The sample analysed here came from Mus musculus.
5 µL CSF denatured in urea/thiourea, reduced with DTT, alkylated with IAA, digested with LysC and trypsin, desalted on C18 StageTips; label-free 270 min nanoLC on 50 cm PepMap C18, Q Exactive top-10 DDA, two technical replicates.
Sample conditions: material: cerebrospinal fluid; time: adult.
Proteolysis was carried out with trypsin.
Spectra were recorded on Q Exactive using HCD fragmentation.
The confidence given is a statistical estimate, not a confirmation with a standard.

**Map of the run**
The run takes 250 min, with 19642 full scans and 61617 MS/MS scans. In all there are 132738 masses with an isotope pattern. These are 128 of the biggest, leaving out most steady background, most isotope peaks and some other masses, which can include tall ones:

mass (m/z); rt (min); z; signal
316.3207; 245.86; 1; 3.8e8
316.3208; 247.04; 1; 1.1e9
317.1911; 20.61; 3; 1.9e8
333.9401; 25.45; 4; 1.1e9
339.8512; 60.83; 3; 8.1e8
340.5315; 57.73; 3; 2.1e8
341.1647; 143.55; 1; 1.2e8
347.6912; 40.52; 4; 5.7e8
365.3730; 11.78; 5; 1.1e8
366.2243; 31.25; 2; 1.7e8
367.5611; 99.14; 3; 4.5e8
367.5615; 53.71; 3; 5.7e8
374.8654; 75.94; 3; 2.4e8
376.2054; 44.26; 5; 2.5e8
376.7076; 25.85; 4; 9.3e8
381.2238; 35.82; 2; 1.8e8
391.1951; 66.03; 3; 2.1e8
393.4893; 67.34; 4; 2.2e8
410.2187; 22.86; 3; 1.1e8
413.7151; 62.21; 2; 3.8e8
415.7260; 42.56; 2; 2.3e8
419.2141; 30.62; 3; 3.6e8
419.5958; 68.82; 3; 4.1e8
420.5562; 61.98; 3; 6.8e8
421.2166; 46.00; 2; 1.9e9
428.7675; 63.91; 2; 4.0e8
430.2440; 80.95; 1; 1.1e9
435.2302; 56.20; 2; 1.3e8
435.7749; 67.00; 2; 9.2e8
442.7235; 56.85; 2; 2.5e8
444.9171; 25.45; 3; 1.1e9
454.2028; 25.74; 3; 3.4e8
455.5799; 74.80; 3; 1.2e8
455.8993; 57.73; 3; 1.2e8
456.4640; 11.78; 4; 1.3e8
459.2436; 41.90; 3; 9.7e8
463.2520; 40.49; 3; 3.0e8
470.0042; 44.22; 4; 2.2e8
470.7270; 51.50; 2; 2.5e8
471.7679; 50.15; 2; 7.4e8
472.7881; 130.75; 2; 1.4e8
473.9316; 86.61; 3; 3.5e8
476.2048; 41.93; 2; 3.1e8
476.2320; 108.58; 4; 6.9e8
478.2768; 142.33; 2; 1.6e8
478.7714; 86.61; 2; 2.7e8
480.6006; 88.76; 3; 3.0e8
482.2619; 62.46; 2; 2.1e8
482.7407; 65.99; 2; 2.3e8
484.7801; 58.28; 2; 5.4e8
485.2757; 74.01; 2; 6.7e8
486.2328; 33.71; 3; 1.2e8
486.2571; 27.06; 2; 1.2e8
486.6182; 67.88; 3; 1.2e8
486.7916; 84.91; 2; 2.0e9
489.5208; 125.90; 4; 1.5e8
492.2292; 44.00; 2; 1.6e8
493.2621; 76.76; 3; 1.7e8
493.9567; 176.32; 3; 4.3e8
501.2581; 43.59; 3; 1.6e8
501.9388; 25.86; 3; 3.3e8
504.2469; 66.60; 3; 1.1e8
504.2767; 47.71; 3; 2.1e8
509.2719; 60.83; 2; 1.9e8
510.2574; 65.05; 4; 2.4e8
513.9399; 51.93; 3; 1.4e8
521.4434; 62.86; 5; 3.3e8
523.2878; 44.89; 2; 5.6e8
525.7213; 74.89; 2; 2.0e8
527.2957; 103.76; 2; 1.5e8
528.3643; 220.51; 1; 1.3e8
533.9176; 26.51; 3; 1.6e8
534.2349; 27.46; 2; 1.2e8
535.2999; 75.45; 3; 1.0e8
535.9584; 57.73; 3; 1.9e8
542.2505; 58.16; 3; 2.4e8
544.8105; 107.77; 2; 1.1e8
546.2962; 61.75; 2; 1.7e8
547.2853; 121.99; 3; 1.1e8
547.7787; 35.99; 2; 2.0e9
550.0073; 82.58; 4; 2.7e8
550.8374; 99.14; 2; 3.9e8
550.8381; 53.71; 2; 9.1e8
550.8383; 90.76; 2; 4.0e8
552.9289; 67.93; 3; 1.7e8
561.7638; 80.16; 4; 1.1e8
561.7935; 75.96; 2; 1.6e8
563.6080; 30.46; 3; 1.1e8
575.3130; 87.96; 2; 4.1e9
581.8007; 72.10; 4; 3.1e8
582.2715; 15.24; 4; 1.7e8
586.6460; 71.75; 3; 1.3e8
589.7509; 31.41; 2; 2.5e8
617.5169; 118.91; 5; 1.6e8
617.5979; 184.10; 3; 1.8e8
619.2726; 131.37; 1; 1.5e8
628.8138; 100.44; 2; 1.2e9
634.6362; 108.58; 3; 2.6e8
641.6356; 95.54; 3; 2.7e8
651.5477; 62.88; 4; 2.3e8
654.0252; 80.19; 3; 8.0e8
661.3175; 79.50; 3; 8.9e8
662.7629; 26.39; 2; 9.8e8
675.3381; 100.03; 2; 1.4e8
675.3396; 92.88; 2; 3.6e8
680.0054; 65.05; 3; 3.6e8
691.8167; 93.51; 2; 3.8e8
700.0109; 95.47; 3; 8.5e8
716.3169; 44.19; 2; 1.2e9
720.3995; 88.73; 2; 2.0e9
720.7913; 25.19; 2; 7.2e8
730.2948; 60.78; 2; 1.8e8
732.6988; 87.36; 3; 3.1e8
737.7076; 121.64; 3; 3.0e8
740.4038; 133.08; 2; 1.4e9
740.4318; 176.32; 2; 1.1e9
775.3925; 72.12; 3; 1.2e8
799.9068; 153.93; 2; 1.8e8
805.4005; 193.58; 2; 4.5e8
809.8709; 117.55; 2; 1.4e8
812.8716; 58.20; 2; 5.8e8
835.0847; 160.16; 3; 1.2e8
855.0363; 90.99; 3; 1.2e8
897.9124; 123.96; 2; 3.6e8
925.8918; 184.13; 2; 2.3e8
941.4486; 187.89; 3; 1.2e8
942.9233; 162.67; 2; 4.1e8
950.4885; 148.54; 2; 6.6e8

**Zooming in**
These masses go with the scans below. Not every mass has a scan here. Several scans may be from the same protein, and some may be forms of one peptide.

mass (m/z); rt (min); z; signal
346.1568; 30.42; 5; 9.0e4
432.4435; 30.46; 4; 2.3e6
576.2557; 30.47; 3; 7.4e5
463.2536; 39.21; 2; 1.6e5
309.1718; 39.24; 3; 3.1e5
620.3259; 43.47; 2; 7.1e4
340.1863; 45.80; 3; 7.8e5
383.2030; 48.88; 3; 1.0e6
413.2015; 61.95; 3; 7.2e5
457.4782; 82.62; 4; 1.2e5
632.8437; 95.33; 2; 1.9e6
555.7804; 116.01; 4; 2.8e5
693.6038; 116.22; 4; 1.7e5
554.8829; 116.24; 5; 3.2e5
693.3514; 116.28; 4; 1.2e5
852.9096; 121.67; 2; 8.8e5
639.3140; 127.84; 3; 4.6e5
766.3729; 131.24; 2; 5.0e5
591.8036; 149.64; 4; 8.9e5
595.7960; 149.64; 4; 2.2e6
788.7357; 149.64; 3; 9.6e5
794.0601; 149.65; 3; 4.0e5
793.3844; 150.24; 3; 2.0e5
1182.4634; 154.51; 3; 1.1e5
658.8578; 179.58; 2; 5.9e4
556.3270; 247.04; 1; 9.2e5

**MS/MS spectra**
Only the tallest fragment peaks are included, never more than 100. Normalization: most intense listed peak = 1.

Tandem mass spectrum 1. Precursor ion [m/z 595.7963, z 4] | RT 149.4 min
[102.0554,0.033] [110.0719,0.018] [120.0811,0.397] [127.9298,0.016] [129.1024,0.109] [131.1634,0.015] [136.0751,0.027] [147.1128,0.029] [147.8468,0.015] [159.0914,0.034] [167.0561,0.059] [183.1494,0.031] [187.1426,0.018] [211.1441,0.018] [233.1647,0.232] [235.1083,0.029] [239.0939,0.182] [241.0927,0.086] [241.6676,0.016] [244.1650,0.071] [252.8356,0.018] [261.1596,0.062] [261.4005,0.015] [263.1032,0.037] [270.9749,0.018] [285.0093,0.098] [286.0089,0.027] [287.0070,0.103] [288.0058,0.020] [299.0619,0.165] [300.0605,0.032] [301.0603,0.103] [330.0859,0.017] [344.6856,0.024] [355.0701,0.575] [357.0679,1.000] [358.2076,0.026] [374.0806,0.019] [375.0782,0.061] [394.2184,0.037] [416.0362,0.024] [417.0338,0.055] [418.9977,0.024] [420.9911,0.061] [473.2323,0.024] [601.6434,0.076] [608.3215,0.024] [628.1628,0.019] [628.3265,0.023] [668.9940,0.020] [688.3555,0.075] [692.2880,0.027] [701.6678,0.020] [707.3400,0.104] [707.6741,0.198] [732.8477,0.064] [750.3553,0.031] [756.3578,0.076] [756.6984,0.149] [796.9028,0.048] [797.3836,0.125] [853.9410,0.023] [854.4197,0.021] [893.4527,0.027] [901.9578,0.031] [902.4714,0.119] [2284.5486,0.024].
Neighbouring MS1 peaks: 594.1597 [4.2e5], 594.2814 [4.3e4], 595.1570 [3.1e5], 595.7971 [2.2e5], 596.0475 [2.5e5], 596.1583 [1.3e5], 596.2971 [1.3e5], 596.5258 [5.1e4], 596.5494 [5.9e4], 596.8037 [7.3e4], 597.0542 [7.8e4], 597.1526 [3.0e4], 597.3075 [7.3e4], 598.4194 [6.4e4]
Fragment ions:
147.11 → y1 +K
244.17 → y2 +P
358.21 → y3 +N
473.23 → y4 +D
688.36 → y6 +SK
344.69 → y6^2
394.22 → y7^2 +V
796.90 → y14^2
901.96 → y16^2 +PI
601.64 → y16^3
668.99 → y18^3 +SD
707.34 → y19^3 +D
756.36 → y20^3 +F
261.16 → b2 +LF
129.10 → y1-H2O
893.45 → y16-NH3^2
233.16 → a2
102.06 → imm E
120.08 → imm F
707.67 → y19^3 M+1
756.70 → y20^3 M+1
Ranked matches:
#1 LFDSDPITVVLPEEVSKDNPK and a calcium ion in place of two protons (+37.947 Da), position not fixed by the fragments | probable, 90%
Protein: Clusterin (Clu, Q06890)

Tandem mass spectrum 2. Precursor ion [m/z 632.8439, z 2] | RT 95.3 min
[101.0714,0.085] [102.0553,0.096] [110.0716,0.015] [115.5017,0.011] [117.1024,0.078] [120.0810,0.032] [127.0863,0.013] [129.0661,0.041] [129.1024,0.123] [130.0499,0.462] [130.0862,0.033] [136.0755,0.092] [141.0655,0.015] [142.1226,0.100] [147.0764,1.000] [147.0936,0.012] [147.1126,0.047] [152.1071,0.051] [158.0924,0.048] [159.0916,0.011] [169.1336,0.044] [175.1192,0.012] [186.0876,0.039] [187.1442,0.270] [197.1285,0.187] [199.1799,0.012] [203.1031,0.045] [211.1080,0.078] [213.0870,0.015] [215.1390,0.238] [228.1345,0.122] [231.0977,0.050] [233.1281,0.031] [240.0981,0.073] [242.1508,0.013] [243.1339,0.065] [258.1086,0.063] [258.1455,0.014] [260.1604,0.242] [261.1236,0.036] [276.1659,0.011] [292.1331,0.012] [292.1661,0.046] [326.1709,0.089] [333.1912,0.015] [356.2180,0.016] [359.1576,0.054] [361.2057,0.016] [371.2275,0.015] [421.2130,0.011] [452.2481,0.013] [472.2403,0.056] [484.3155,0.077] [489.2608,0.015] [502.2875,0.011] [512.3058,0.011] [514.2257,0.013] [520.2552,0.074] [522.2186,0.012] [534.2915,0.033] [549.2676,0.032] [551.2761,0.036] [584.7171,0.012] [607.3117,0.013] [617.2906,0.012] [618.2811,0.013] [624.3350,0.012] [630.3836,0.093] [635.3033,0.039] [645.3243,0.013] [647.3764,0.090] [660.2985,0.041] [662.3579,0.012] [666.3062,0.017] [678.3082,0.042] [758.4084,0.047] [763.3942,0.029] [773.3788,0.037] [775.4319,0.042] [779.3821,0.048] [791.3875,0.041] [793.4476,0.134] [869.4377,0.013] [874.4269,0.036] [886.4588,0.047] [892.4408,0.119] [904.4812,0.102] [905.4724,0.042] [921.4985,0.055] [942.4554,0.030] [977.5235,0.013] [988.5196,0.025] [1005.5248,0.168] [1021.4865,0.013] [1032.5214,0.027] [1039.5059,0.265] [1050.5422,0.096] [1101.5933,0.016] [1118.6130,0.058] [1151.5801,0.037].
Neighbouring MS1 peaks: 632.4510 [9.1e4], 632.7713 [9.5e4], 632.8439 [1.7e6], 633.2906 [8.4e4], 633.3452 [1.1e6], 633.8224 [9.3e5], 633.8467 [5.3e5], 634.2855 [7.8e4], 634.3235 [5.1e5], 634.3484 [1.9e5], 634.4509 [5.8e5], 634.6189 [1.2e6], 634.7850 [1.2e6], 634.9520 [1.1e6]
Fragment ions:
147.08 → y1 +Q
260.16 → y2 +L
502.29 → y4 +EL
630.38 → y5 +K
793.45 → y6 +Y
921.50 → y7 +Q
1050.54 → y8 +E
215.14 → b2 +LT
472.24 → b4 +EQ
635.30 → b5 +Y
763.39 → b6 +K
892.44 → b7 +E
1005.52 → b8 +L
1118.61 → b9 +L
129.07 → y1-H2O
130.05 → y1-NH3
242.15 → y2-H2O
243.13 → y2-NH3
356.22 → y3-NH3
775.43 → y6-H2O
904.48 → y7-NH3
452.25 → y7-H2O^2
197.13 → b2-H2O
326.17 → b3-H2O
617.29 → b5-H2O
618.28 → b5-NH3
874.43 → b7-H2O
187.14 → a2
607.31 → a5
977.52 → a8
624.34 → parent-NH3^2
203.10 → internal-TE-CO
213.09 → internal-TE-H2O
231.10 → internal-TE
240.10 → internal-EQ-H2O
258.11 → internal-EQ
258.15 → internal-KE
292.17 → internal-YK
359.16 → internal-TEQ
371.23 → internal-KEL
484.32 → internal-KELL
522.22 → internal-TEQY
534.29 → internal-YKEL
549.27 → internal-EQYK
101.07 → imm Q
102.06 → imm E
136.08 → imm Y
Ranked matches:
#1 LTEQYKELLQ | secure, 99%
Protein: Clusterin (Clu, Q06890)

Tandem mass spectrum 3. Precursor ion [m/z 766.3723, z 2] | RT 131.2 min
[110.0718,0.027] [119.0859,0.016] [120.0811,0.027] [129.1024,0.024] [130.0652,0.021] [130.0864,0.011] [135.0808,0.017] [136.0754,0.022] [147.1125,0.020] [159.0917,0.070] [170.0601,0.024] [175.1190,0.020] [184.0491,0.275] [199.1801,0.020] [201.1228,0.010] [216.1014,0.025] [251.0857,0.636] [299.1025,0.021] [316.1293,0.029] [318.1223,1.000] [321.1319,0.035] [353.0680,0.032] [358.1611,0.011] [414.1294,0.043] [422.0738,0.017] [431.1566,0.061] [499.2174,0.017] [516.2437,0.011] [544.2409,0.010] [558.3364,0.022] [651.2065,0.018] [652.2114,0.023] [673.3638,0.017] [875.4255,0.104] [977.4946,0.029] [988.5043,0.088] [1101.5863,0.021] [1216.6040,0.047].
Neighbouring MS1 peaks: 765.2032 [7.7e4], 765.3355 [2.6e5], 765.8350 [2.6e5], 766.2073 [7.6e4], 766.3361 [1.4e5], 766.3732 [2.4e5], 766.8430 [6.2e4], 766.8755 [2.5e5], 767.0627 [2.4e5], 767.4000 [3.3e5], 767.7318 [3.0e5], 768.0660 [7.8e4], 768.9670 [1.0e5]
Fragment ions:
175.12 → y1 +R
558.34 → y5
673.36 → y6 +D
875.43 → y8 +SD
988.50 → y9 +L
1101.59 → y10 +I
316.13 → b2 +WE
431.16 → b3 +D
544.24 → b4 +I
516.24 → a4
159.09 → imm W
Ranked matches:
#1 WEDILSDDVNVAR | secure, 99%
Protein: Cartilage acidic protein 1 (Crtac1, Q8R555)

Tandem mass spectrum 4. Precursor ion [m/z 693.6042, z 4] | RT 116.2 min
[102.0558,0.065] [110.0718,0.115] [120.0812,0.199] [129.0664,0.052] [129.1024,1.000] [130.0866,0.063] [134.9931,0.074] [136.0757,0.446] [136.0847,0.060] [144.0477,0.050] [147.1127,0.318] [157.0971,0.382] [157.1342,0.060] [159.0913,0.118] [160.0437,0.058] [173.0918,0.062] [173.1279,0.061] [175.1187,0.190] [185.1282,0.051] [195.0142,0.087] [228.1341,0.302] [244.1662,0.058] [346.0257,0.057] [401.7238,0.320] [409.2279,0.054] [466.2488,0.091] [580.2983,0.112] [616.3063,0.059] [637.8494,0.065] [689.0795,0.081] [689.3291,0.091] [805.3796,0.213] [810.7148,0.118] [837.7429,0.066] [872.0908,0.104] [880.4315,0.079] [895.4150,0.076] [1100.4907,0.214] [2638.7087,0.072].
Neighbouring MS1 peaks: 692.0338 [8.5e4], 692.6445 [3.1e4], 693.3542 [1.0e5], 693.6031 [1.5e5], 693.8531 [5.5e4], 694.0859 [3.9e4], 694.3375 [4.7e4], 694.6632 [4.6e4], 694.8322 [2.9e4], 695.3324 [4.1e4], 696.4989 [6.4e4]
Fragment ions:
175.12 → y1 +R
409.23 → y3 +PH
466.25 → y4 +G
580.30 → y5 +N
880.43 → y7 +NW
1100.49 → y9 +YG
810.71 → y21^3
872.09 → y23^3 +AL
157.10 → b2 +GV
228.13 → b3 +A
129.10 → a2
157.13 → internal-AL-CO
185.13 → internal-AL
110.07 → imm H
120.08 → imm F
136.08 → imm Y
159.09 → imm W
Ranked matches:
#1 GVALADFNRDGKVDIVYGNWNGPHR at M+1 | probable, 90%
Protein: Cartilage acidic protein 1 (Crtac1, Q8R555)

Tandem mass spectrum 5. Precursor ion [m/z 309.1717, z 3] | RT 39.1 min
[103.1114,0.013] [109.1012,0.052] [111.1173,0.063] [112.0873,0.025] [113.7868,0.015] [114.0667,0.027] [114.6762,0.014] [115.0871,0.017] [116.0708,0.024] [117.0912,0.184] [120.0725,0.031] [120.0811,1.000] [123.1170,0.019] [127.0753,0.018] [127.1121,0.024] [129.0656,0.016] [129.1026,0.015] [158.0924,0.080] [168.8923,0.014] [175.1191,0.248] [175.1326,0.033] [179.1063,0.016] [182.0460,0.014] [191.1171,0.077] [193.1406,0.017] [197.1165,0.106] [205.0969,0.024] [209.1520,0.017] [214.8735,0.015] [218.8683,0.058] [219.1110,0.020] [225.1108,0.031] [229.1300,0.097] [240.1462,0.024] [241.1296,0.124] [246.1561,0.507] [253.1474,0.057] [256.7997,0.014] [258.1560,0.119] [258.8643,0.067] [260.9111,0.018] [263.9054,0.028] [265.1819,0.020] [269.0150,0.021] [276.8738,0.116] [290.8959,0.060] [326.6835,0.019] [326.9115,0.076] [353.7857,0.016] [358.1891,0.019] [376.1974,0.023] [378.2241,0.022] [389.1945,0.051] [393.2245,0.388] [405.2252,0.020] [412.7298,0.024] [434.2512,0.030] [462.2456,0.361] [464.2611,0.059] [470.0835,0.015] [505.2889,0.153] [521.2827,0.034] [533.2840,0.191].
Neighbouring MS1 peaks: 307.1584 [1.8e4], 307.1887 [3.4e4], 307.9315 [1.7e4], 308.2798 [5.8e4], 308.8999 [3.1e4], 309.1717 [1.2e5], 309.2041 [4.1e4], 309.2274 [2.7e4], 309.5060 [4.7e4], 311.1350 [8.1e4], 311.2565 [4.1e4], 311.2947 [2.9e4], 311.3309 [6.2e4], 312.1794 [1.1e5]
Fragment ions:
175.12 → y1 +R
246.16 → y2 +A
393.22 → y3 +F
197.12 → y3^2
464.26 → y4 +A
521.28 → y5 +G
412.73 → y7^2 +RF
258.16 → b2 +TR
405.23 → b3 +F
462.25 → b4 +G
533.28 → b5 +A
376.20 → b7^2 +FA
158.09 → y1-NH3
229.13 → y2-NH3
240.15 → b2-H2O
241.13 → b2-NH3
434.25 → a4
505.29 → a5
129.07 → internal-GA
191.12 → internal-AF-CO
205.10 → internal-FG
219.11 → internal-AF
112.09 → imm R-NH3
120.08 → imm F
Ranked matches:
#1 TRFGAFAR | secure, 99%
Protein: Cartilage acidic protein 1 (Crtac1, Q8R555)

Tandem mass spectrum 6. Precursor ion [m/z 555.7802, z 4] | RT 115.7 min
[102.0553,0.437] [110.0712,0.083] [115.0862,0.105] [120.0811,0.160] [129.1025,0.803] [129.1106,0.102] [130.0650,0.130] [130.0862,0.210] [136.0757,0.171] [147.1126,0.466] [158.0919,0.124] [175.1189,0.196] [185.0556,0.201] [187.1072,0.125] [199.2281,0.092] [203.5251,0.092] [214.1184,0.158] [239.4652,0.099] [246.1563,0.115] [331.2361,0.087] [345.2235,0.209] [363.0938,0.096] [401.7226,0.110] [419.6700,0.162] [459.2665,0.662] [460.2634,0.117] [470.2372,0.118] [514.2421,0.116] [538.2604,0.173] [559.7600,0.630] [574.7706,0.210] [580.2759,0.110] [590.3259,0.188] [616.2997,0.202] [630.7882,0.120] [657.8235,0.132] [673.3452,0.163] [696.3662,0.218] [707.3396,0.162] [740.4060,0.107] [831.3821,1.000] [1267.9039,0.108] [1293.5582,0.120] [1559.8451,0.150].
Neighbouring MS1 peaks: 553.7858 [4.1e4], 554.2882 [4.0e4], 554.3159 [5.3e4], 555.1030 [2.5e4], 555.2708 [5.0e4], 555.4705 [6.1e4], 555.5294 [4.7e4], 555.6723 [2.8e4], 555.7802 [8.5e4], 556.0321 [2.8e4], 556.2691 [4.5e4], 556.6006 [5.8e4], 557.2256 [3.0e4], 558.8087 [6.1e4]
Fragment ions:
175.12 → y1 +R
246.16 → y2 +A
345.22 → y3 +V
459.27 → y4 +N
559.76 → b8^2
616.30 → b9^2 +I
831.38 → b13^2
158.09 → y1-NH3
102.06 → imm E
120.08 → imm F
Ranked matches:
#1 FRNNRWEDILSDDVNVAR at M+1 | probable, 90%
Protein: Cartilage acidic protein 1 (Crtac1, Q8R555)

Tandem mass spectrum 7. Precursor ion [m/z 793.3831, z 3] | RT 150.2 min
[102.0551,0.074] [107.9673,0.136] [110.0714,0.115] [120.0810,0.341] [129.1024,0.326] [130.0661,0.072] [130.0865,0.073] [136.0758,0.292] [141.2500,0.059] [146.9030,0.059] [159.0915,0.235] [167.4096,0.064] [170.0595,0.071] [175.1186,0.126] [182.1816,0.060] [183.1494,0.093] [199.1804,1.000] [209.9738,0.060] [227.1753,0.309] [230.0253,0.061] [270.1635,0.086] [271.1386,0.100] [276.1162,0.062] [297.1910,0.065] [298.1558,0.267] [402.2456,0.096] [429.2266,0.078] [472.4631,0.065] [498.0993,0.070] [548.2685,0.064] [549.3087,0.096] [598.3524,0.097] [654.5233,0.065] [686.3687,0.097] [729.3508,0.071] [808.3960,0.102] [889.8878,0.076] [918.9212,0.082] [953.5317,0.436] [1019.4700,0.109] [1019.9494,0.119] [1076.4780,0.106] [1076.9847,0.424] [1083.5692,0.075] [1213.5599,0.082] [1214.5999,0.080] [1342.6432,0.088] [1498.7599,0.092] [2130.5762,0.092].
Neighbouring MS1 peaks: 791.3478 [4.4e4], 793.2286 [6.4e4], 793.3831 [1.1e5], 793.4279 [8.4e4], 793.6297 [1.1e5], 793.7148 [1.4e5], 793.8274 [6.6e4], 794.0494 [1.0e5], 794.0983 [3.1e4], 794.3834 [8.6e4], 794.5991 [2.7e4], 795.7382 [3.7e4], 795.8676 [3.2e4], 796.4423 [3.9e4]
Fragment ions:
175.12 → y1 +R
402.25 → y4 +GLG
549.31 → y5 +F
686.37 → y6 +H
953.53 → y9 +PVA
1342.64 → y12 +EME
808.40 → y14^2 +LC(+57.02)
1076.48 → y20^2
227.18 → b2 +II
199.18 → a2
102.06 → imm E
110.07 → imm H
120.08 → imm F
136.08 → imm Y
Ranked matches:
#1 IIDGGSGYLC(+57.02)EMEPVAHFGLGR | probable, 90%
Protein: Cartilage acidic protein 1 (Crtac1, Q8R555)

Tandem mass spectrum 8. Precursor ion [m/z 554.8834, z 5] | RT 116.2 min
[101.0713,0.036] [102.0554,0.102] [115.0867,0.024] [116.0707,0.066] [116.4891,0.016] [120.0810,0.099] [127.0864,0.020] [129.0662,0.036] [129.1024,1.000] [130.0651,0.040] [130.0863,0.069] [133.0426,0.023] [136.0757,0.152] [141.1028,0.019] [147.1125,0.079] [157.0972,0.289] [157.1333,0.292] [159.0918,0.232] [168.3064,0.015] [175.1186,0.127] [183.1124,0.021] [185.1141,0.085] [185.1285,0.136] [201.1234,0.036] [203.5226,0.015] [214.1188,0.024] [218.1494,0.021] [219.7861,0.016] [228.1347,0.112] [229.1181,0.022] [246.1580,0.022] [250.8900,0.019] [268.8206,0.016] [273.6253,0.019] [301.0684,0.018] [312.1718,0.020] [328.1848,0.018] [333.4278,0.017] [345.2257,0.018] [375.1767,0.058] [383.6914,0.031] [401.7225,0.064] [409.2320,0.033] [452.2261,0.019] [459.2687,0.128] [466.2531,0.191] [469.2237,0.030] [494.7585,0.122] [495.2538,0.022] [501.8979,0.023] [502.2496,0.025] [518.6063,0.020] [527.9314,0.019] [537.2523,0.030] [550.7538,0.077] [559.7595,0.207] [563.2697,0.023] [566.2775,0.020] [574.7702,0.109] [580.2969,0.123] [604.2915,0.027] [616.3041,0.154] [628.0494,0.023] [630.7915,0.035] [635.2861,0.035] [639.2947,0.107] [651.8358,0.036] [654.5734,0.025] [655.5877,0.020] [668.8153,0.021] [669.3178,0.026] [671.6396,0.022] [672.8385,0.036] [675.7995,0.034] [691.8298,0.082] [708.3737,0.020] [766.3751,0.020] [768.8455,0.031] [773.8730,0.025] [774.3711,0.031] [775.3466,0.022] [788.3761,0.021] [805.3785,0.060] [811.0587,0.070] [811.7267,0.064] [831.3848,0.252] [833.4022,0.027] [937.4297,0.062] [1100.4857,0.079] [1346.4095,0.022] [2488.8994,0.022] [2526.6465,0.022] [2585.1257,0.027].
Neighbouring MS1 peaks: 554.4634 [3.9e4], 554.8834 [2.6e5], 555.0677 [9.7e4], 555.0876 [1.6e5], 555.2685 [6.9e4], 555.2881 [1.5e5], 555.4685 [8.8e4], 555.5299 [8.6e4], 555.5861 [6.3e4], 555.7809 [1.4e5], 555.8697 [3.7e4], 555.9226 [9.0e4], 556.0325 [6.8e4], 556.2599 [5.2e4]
Fragment ions:
175.12 → y1 +R
409.23 → y3 +PH
466.25 → y4 +G
580.30 → y5 +N
766.38 → y6 +W
383.69 → y6^2
937.43 → y8 +GN
469.22 → y8^2
550.75 → y9^2 +Y
157.10 → b2 +GV
228.13 → b3 +A
563.27 → y5-NH3
375.18 → y6-NH3^2
129.10 → a2
157.13 → internal-AL-CO
185.13 → internal-AL
201.12 → internal-DI-CO
229.12 → internal-DI
328.18 → internal-VDI
120.08 → imm F
136.08 → imm Y
159.09 → imm W
Ranked matches:
#1 GVALADFNRDGKVDIVYGNWNGPHR | probable, 90%
Protein: Cartilage acidic protein 1 (Crtac1, Q8R555)

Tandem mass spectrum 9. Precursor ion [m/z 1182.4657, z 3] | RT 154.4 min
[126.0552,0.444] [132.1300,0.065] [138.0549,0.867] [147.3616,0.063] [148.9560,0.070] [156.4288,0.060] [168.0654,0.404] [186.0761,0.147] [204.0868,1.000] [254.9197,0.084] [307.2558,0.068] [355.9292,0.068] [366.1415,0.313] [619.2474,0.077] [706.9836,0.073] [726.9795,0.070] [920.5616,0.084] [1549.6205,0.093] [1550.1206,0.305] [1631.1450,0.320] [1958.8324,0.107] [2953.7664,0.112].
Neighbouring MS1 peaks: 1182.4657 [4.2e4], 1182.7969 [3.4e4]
Fragment ions: no assignments
Ranked matches: unknown

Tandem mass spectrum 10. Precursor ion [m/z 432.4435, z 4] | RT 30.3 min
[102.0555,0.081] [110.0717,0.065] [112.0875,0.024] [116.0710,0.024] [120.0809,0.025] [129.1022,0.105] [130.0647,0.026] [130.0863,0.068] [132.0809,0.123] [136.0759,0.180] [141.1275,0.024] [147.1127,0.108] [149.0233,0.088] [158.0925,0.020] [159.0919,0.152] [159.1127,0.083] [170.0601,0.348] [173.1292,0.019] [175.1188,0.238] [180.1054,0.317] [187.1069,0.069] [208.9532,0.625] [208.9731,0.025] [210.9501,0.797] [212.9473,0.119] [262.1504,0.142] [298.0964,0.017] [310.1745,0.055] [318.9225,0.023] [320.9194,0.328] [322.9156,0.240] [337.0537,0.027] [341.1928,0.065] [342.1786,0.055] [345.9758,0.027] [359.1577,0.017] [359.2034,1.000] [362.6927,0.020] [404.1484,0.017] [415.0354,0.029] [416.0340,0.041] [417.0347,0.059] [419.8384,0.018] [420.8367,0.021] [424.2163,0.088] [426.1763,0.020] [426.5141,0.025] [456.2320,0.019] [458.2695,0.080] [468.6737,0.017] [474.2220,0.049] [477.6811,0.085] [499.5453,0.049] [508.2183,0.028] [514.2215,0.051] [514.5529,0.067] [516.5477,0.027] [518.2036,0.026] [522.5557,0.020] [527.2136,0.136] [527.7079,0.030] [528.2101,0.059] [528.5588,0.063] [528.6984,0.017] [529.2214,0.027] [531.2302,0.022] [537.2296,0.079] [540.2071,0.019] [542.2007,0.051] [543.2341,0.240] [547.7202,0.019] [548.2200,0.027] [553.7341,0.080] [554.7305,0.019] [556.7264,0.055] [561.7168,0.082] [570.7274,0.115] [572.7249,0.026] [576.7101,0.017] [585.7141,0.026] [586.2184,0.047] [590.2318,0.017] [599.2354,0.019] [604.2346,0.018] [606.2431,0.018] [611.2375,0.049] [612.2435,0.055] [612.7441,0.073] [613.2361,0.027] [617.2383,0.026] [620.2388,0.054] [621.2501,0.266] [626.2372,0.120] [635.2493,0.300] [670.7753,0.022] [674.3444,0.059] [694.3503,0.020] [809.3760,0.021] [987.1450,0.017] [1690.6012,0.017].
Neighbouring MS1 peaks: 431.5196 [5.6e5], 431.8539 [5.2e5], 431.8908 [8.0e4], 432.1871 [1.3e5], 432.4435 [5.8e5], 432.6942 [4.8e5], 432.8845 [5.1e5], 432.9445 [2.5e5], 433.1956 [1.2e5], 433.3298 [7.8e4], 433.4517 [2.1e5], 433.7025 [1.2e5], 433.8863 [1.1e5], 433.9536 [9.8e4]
Fragment ions:
175.12 → y1 +R
262.15 → y2 +S
359.20 → y3 +P
180.11 → y3^2
458.27 → y4 +V
674.34 → y6 +SE
670.78 → y12^2
514.22 → y14^3 +TV
543.23 → y15^3 +S
187.11 → b2 +VS
527.21 → b10^2
570.73 → b11^2 +S
635.25 → b12^2 +E
158.09 → y1-NH3
341.19 → y3-H2O
342.18 → y3-NH3
611.24 → y11-H2O^2
518.20 → b10-H2O^2
561.72 → b11-H2O^2
626.24 → b12-H2O^2
159.11 → a2
102.06 → imm E
110.07 → imm H
112.09 → imm R-NH3
514.55 → y14^3 M+1
Ranked matches:
#1 VSTVTTHSSDSEVPSR plus a calcium ion in place of two protons (+37.947 Da), site not determined | probable, 90%
Protein: Clusterin (Clu, Q06890)

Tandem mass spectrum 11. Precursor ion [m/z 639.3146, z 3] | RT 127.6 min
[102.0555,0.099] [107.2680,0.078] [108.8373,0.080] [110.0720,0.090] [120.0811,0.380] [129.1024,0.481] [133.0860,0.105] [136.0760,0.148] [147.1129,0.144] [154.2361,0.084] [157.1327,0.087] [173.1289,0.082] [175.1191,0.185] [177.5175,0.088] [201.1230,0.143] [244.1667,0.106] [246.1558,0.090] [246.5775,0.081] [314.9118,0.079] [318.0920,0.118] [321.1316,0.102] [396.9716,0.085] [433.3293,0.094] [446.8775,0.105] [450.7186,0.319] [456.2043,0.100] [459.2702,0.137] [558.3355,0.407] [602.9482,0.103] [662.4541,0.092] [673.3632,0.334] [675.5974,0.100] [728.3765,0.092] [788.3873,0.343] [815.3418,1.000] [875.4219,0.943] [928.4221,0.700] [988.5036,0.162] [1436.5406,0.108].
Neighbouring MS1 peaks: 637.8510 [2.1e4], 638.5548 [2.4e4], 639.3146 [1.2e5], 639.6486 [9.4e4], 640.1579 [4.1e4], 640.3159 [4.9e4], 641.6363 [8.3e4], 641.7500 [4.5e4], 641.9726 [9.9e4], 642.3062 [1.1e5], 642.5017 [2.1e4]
Against scan 3, this peptide measures about 384.19 Da heavier. The peaks in common include scan 3's y1, y5, y6, y8 and y9. Shifted by that mass: scan 3's b3 to 815.34 (b6 here), b4 to 928.42 (b7 here).
Fragment ions:
175.12 → y1 +R
246.16 → y2 +A
459.27 → y4 +NV
558.34 → y5 +V
673.36 → y6 +D
788.39 → y7 +D
875.42 → y8 +S
988.50 → y9 +L
815.34 → b6
928.42 → b7 +I
456.20 → b7-NH3^2
173.13 → internal-LS-CO
201.12 → internal-LS
318.09 → internal-SDD
102.06 → imm E
Ranked matches:
#1 NNRWEDILSDDVNVAR | secure, 99%
Protein: Cartilage acidic protein 1 (Crtac1, Q8R555)

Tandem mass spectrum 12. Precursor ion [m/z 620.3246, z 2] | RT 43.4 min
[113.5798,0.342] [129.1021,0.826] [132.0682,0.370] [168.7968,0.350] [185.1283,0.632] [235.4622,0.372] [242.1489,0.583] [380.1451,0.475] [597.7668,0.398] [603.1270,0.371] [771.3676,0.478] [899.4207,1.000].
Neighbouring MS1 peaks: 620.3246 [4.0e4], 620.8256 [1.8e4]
Fragment ions:
771.37 → y7
899.42 → y8 +Q
185.13 → b2 +AL
242.15 → b3 +G
Ranked matches:
#1 ALGVQAQDANPR | probable, 90%
Protein: Plexin-B3 (Plxnb3, Q9QY40)

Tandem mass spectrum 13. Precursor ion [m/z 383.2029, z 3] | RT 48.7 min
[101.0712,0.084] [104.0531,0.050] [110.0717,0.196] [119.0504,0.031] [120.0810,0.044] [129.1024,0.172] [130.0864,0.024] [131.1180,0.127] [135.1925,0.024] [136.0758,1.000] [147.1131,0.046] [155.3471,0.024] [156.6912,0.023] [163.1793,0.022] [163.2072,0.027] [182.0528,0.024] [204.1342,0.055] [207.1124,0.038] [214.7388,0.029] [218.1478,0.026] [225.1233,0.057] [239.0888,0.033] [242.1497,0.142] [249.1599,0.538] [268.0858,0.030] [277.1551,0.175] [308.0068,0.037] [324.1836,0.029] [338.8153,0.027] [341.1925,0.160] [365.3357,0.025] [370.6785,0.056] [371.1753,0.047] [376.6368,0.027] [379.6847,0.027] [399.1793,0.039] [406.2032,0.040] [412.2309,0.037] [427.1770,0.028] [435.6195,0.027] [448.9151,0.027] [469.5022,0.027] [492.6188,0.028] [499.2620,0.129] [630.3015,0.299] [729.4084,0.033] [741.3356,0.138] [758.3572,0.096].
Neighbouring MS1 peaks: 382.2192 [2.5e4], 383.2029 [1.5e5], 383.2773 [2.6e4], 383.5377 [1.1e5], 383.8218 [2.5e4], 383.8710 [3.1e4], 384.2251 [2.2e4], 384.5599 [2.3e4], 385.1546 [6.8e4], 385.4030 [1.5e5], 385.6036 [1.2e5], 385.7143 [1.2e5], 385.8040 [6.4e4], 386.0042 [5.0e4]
Fragment ions:
147.11 → y1 +K
204.13 → y2 +G
341.19 → y3 +H
412.23 → y4 +A
499.26 → y5 +S
630.30 → y6 +M
758.36 → y7 +Q
379.68 → y7^2
277.16 → b2 +LY
129.10 → y1-H2O
130.09 → y1-NH3
741.34 → y7-NH3
370.68 → y7-H2O^2
371.18 → y7-NH3^2
249.16 → a2
242.15 → internal-LQ
427.18 → internal-MSAH
101.07 → imm Q
104.05 → imm M
110.07 → imm H
136.08 → imm Y
Ranked matches:
#1 LYLQMSAHGK | secure, 99%
Protein: Cartilage acidic protein 1 (Crtac1, Q8R555)

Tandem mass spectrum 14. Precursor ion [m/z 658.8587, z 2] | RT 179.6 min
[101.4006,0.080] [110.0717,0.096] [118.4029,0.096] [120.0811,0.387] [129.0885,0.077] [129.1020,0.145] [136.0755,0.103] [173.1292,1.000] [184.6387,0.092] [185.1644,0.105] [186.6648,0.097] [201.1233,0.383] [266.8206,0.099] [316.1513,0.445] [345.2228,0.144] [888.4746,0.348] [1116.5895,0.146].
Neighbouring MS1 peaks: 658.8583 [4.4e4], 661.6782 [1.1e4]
Fragment ions:
345.22 → y3 +AVR
888.47 → y8
1116.59 → y10 +DL
201.12 → b2 +SL
316.15 → b3 +D
173.13 → a2
Ranked matches:
#1 SLDLDSIIDAVR | favoured, 75%
Protein: Keratin, type II cytoskeletal 1b (Krt77, Q6IFZ6) (or a close relative), a common contaminant, if the peptide is right

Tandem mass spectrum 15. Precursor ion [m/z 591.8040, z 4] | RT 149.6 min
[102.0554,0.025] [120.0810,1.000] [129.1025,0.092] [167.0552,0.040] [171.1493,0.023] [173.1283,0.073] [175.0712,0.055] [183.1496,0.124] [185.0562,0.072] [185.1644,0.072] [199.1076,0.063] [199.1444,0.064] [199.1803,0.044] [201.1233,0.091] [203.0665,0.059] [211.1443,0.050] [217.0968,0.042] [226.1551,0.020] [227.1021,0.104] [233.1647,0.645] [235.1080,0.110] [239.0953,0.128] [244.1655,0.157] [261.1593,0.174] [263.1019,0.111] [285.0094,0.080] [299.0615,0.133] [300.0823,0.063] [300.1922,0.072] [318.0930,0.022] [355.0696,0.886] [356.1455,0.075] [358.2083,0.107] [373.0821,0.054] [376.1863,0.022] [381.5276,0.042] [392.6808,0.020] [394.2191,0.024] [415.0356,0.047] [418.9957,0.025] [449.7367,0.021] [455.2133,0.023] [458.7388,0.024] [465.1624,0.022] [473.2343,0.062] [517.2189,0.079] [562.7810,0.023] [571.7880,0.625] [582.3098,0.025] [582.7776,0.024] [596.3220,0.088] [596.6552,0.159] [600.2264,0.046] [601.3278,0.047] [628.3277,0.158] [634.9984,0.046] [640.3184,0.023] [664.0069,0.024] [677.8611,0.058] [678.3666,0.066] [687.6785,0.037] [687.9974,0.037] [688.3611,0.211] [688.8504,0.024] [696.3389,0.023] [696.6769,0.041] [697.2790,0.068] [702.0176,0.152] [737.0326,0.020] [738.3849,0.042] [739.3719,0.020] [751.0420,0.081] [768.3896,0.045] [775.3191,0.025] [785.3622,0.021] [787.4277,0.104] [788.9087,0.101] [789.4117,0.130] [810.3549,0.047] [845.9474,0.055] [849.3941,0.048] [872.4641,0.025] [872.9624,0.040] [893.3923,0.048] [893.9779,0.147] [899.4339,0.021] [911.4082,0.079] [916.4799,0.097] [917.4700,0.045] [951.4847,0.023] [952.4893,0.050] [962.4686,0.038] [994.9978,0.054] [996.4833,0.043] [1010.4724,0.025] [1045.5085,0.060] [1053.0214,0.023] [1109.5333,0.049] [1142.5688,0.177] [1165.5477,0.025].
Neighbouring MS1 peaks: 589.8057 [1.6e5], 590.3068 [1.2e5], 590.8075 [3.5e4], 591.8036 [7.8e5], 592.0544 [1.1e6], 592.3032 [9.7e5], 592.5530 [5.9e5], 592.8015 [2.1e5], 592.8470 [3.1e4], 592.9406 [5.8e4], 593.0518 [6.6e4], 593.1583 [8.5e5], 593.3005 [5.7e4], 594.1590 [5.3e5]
Compared with scan 1, the neutral mass is about 15.97 Da lighter. Shared peaks include scan 1's b2, y2, y3, y4, y6 and y7^2. Moved by the same mass, divided by the ion's charge: scan 1's y19^3 to 702.02, y20^3 to 751.04.
Fragment ions:
244.17 → y2 +PK
358.21 → y3 +N
473.23 → y4 +D
601.33 → y5 +K
688.36 → y6 +S
787.43 → y7 +V
394.22 → y7^2
916.48 → y8 +E
458.74 → y8^2
1045.51 → y9 +E
1142.57 → y10 +P
571.79 → y10^2
381.53 → y10^3
628.33 → y11^2 +L
677.86 → y12^2 +V
951.48 → y17^2
995.00 → y18^2 +S
702.02 → y19^3 +D
751.04 → y20^3 +F
261.16 → b2 +LF
376.19 → b3 +D
600.23 → b5 +SD(+21.98)
697.28 → b6 +P
810.35 → b7 +I
911.41 → b8 +T
1010.47 → b9 +V
1109.53 → b10 +V
129.10 → y1-H2O
226.16 → y2-H2O
899.43 → y8-NH3
449.74 → y8-H2O^2
562.78 → y10-H2O^2
893.39 → b8-H2O
233.16 → a2
171.15 → internal-VV-CO
173.13 → internal-TV-CO
175.07 → internal-DS-CO
183.15 → internal-PI-CO
185.06 → internal-DS-H2O
199.11 → internal-PE-CO
199.14 → internal-VV
201.12 → internal-TV
203.07 → internal-DS
211.14 → internal-PI
227.10 → internal-PE
235.11 → internal-FD-CO
263.10 → internal-FD
300.19 → internal-TVV
356.15 → internal-PEE
455.21 → internal-PEEV
102.06 → imm E
120.08 → imm F
678.37 → y12^2 M+1
Ranked matches:
#1 LFDSDPITVVLPEEVSKDNPK with a sodium ion in place of a proton (+21.982 Da); the site is not settled | probable, 90%
Protein: Clusterin (Clu, Q06890)

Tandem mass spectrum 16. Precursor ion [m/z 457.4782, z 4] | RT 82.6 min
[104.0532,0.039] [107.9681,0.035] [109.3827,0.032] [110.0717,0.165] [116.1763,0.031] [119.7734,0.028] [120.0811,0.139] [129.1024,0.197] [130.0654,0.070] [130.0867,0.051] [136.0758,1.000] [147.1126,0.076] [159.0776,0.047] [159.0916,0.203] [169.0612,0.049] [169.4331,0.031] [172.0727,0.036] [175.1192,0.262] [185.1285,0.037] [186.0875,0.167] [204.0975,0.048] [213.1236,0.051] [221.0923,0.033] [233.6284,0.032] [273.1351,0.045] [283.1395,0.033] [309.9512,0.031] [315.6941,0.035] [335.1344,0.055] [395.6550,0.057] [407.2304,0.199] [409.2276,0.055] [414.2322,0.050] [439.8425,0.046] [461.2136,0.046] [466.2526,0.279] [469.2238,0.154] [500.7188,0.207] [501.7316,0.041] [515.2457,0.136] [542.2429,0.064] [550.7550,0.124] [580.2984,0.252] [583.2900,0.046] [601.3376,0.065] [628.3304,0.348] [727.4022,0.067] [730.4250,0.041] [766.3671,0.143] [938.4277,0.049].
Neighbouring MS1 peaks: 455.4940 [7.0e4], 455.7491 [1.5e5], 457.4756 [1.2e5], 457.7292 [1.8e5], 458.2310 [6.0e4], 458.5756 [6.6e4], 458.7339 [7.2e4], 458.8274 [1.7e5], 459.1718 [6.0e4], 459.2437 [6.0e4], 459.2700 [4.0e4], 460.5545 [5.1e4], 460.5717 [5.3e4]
Compared with scan 8, this peptide measures about 943.50 Da lighter. The peaks in common include scan 8's y1, y3, y4, y5, y8^2 and y9^2.
Fragment ions:
175.12 → y1 +R
409.23 → y3 +PH
466.25 → y4 +G
233.63 → y4^2
580.30 → y5 +N
469.22 → y8^2 +GNW
550.76 → y9^2 +Y
515.25 → b5
628.33 → b6 +I
727.40 → b7 +V
542.24 → y9-NH3^2
283.14 → b3-H2O
172.07 → internal-GN
221.09 → internal-YG
335.13 → internal-YGN
110.07 → imm H
136.08 → imm Y
159.09 → imm W
Ranked matches:
#1 DGKVDIVYGNWNGPHR | secure, 99%
Protein: Cartilage acidic protein 1 (Crtac1, Q8R555)

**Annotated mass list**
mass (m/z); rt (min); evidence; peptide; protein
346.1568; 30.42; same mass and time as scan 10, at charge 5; VSTVTTHSSDSEVPSR plus a calcium ion in place of two protons (+37.947 Da), site not determined; Clu
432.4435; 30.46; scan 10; VSTVTTHSSDSEVPSR with a calcium ion in place of two protons (+37.947 Da) (unlocalised); Clu
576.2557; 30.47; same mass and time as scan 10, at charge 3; VSTVTTHSSDSEVPSR with a calcium ion in place of two protons (+37.947 Da); the site is not settled; Clu
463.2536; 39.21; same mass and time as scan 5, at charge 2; TRFGAFAR; Crtac1
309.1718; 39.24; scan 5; TRFGAFAR; Crtac1
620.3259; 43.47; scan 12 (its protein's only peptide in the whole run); ALGVQAQDANPR; Plxnb3 (rests on one peptide)
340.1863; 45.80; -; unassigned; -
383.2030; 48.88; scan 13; LYLQMSAHGK; Crtac1
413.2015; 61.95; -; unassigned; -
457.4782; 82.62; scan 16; DGKVDIVYGNWNGPHR; Crtac1
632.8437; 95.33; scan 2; LTEQYKELLQ; Clu
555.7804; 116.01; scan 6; FRNNRWEDILSDDVNVAR at M+1; Crtac1
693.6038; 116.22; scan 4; GVALADFNRDGKVDIVYGNWNGPHR at M+1; Crtac1
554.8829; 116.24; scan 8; GVALADFNRDGKVDIVYGNWNGPHR; Crtac1
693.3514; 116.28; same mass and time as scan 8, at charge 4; GVALADFNRDGKVDIVYGNWNGPHR; Crtac1
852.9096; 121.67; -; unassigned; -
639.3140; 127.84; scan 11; NNRWEDILSDDVNVAR; Crtac1
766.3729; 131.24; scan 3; WEDILSDDVNVAR; Crtac1
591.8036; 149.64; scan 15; LFDSDPITVVLPEEVSKDNPK + a sodium ion in place of a proton (+21.982 Da) (site open); Clu
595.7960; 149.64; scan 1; LFDSDPITVVLPEEVSKDNPK with a calcium ion in place of two protons (+37.947 Da) (unlocalised); Clu
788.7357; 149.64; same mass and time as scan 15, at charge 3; LFDSDPITVVLPEEVSKDNPK plus a sodium ion in place of a proton (+21.982 Da), site not determined; Clu
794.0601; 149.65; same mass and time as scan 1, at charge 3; LFDSDPITVVLPEEVSKDNPK with a calcium ion in place of two protons (+37.947 Da); the site is not settled; Clu
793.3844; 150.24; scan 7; IIDGGSGYLC(+57.02)EMEPVAHFGLGR; Crtac1
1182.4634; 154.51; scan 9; unassigned; -
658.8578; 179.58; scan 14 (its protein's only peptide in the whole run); SLDLDSIIDAVR (uncertain); Krt77 (or a close relative), a contaminant, if the peptide is right (rests on one peptide)
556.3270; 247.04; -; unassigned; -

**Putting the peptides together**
- Scans 1, 2, 10 and 15: 3 peptides of Clusterin (Clu, Q06890). These scans cover residues 336-345, 385-400 and 408-428 of its 448 residues.
- Scans 3, 4, 5, 6, 7, 8, 11, 13 and 16: 8 peptides of Cartilage acidic protein 1 (Crtac1, Q8R555). These scans cover residues 153-170, 295-329, 453-460 and 477-498 of its 646 residues.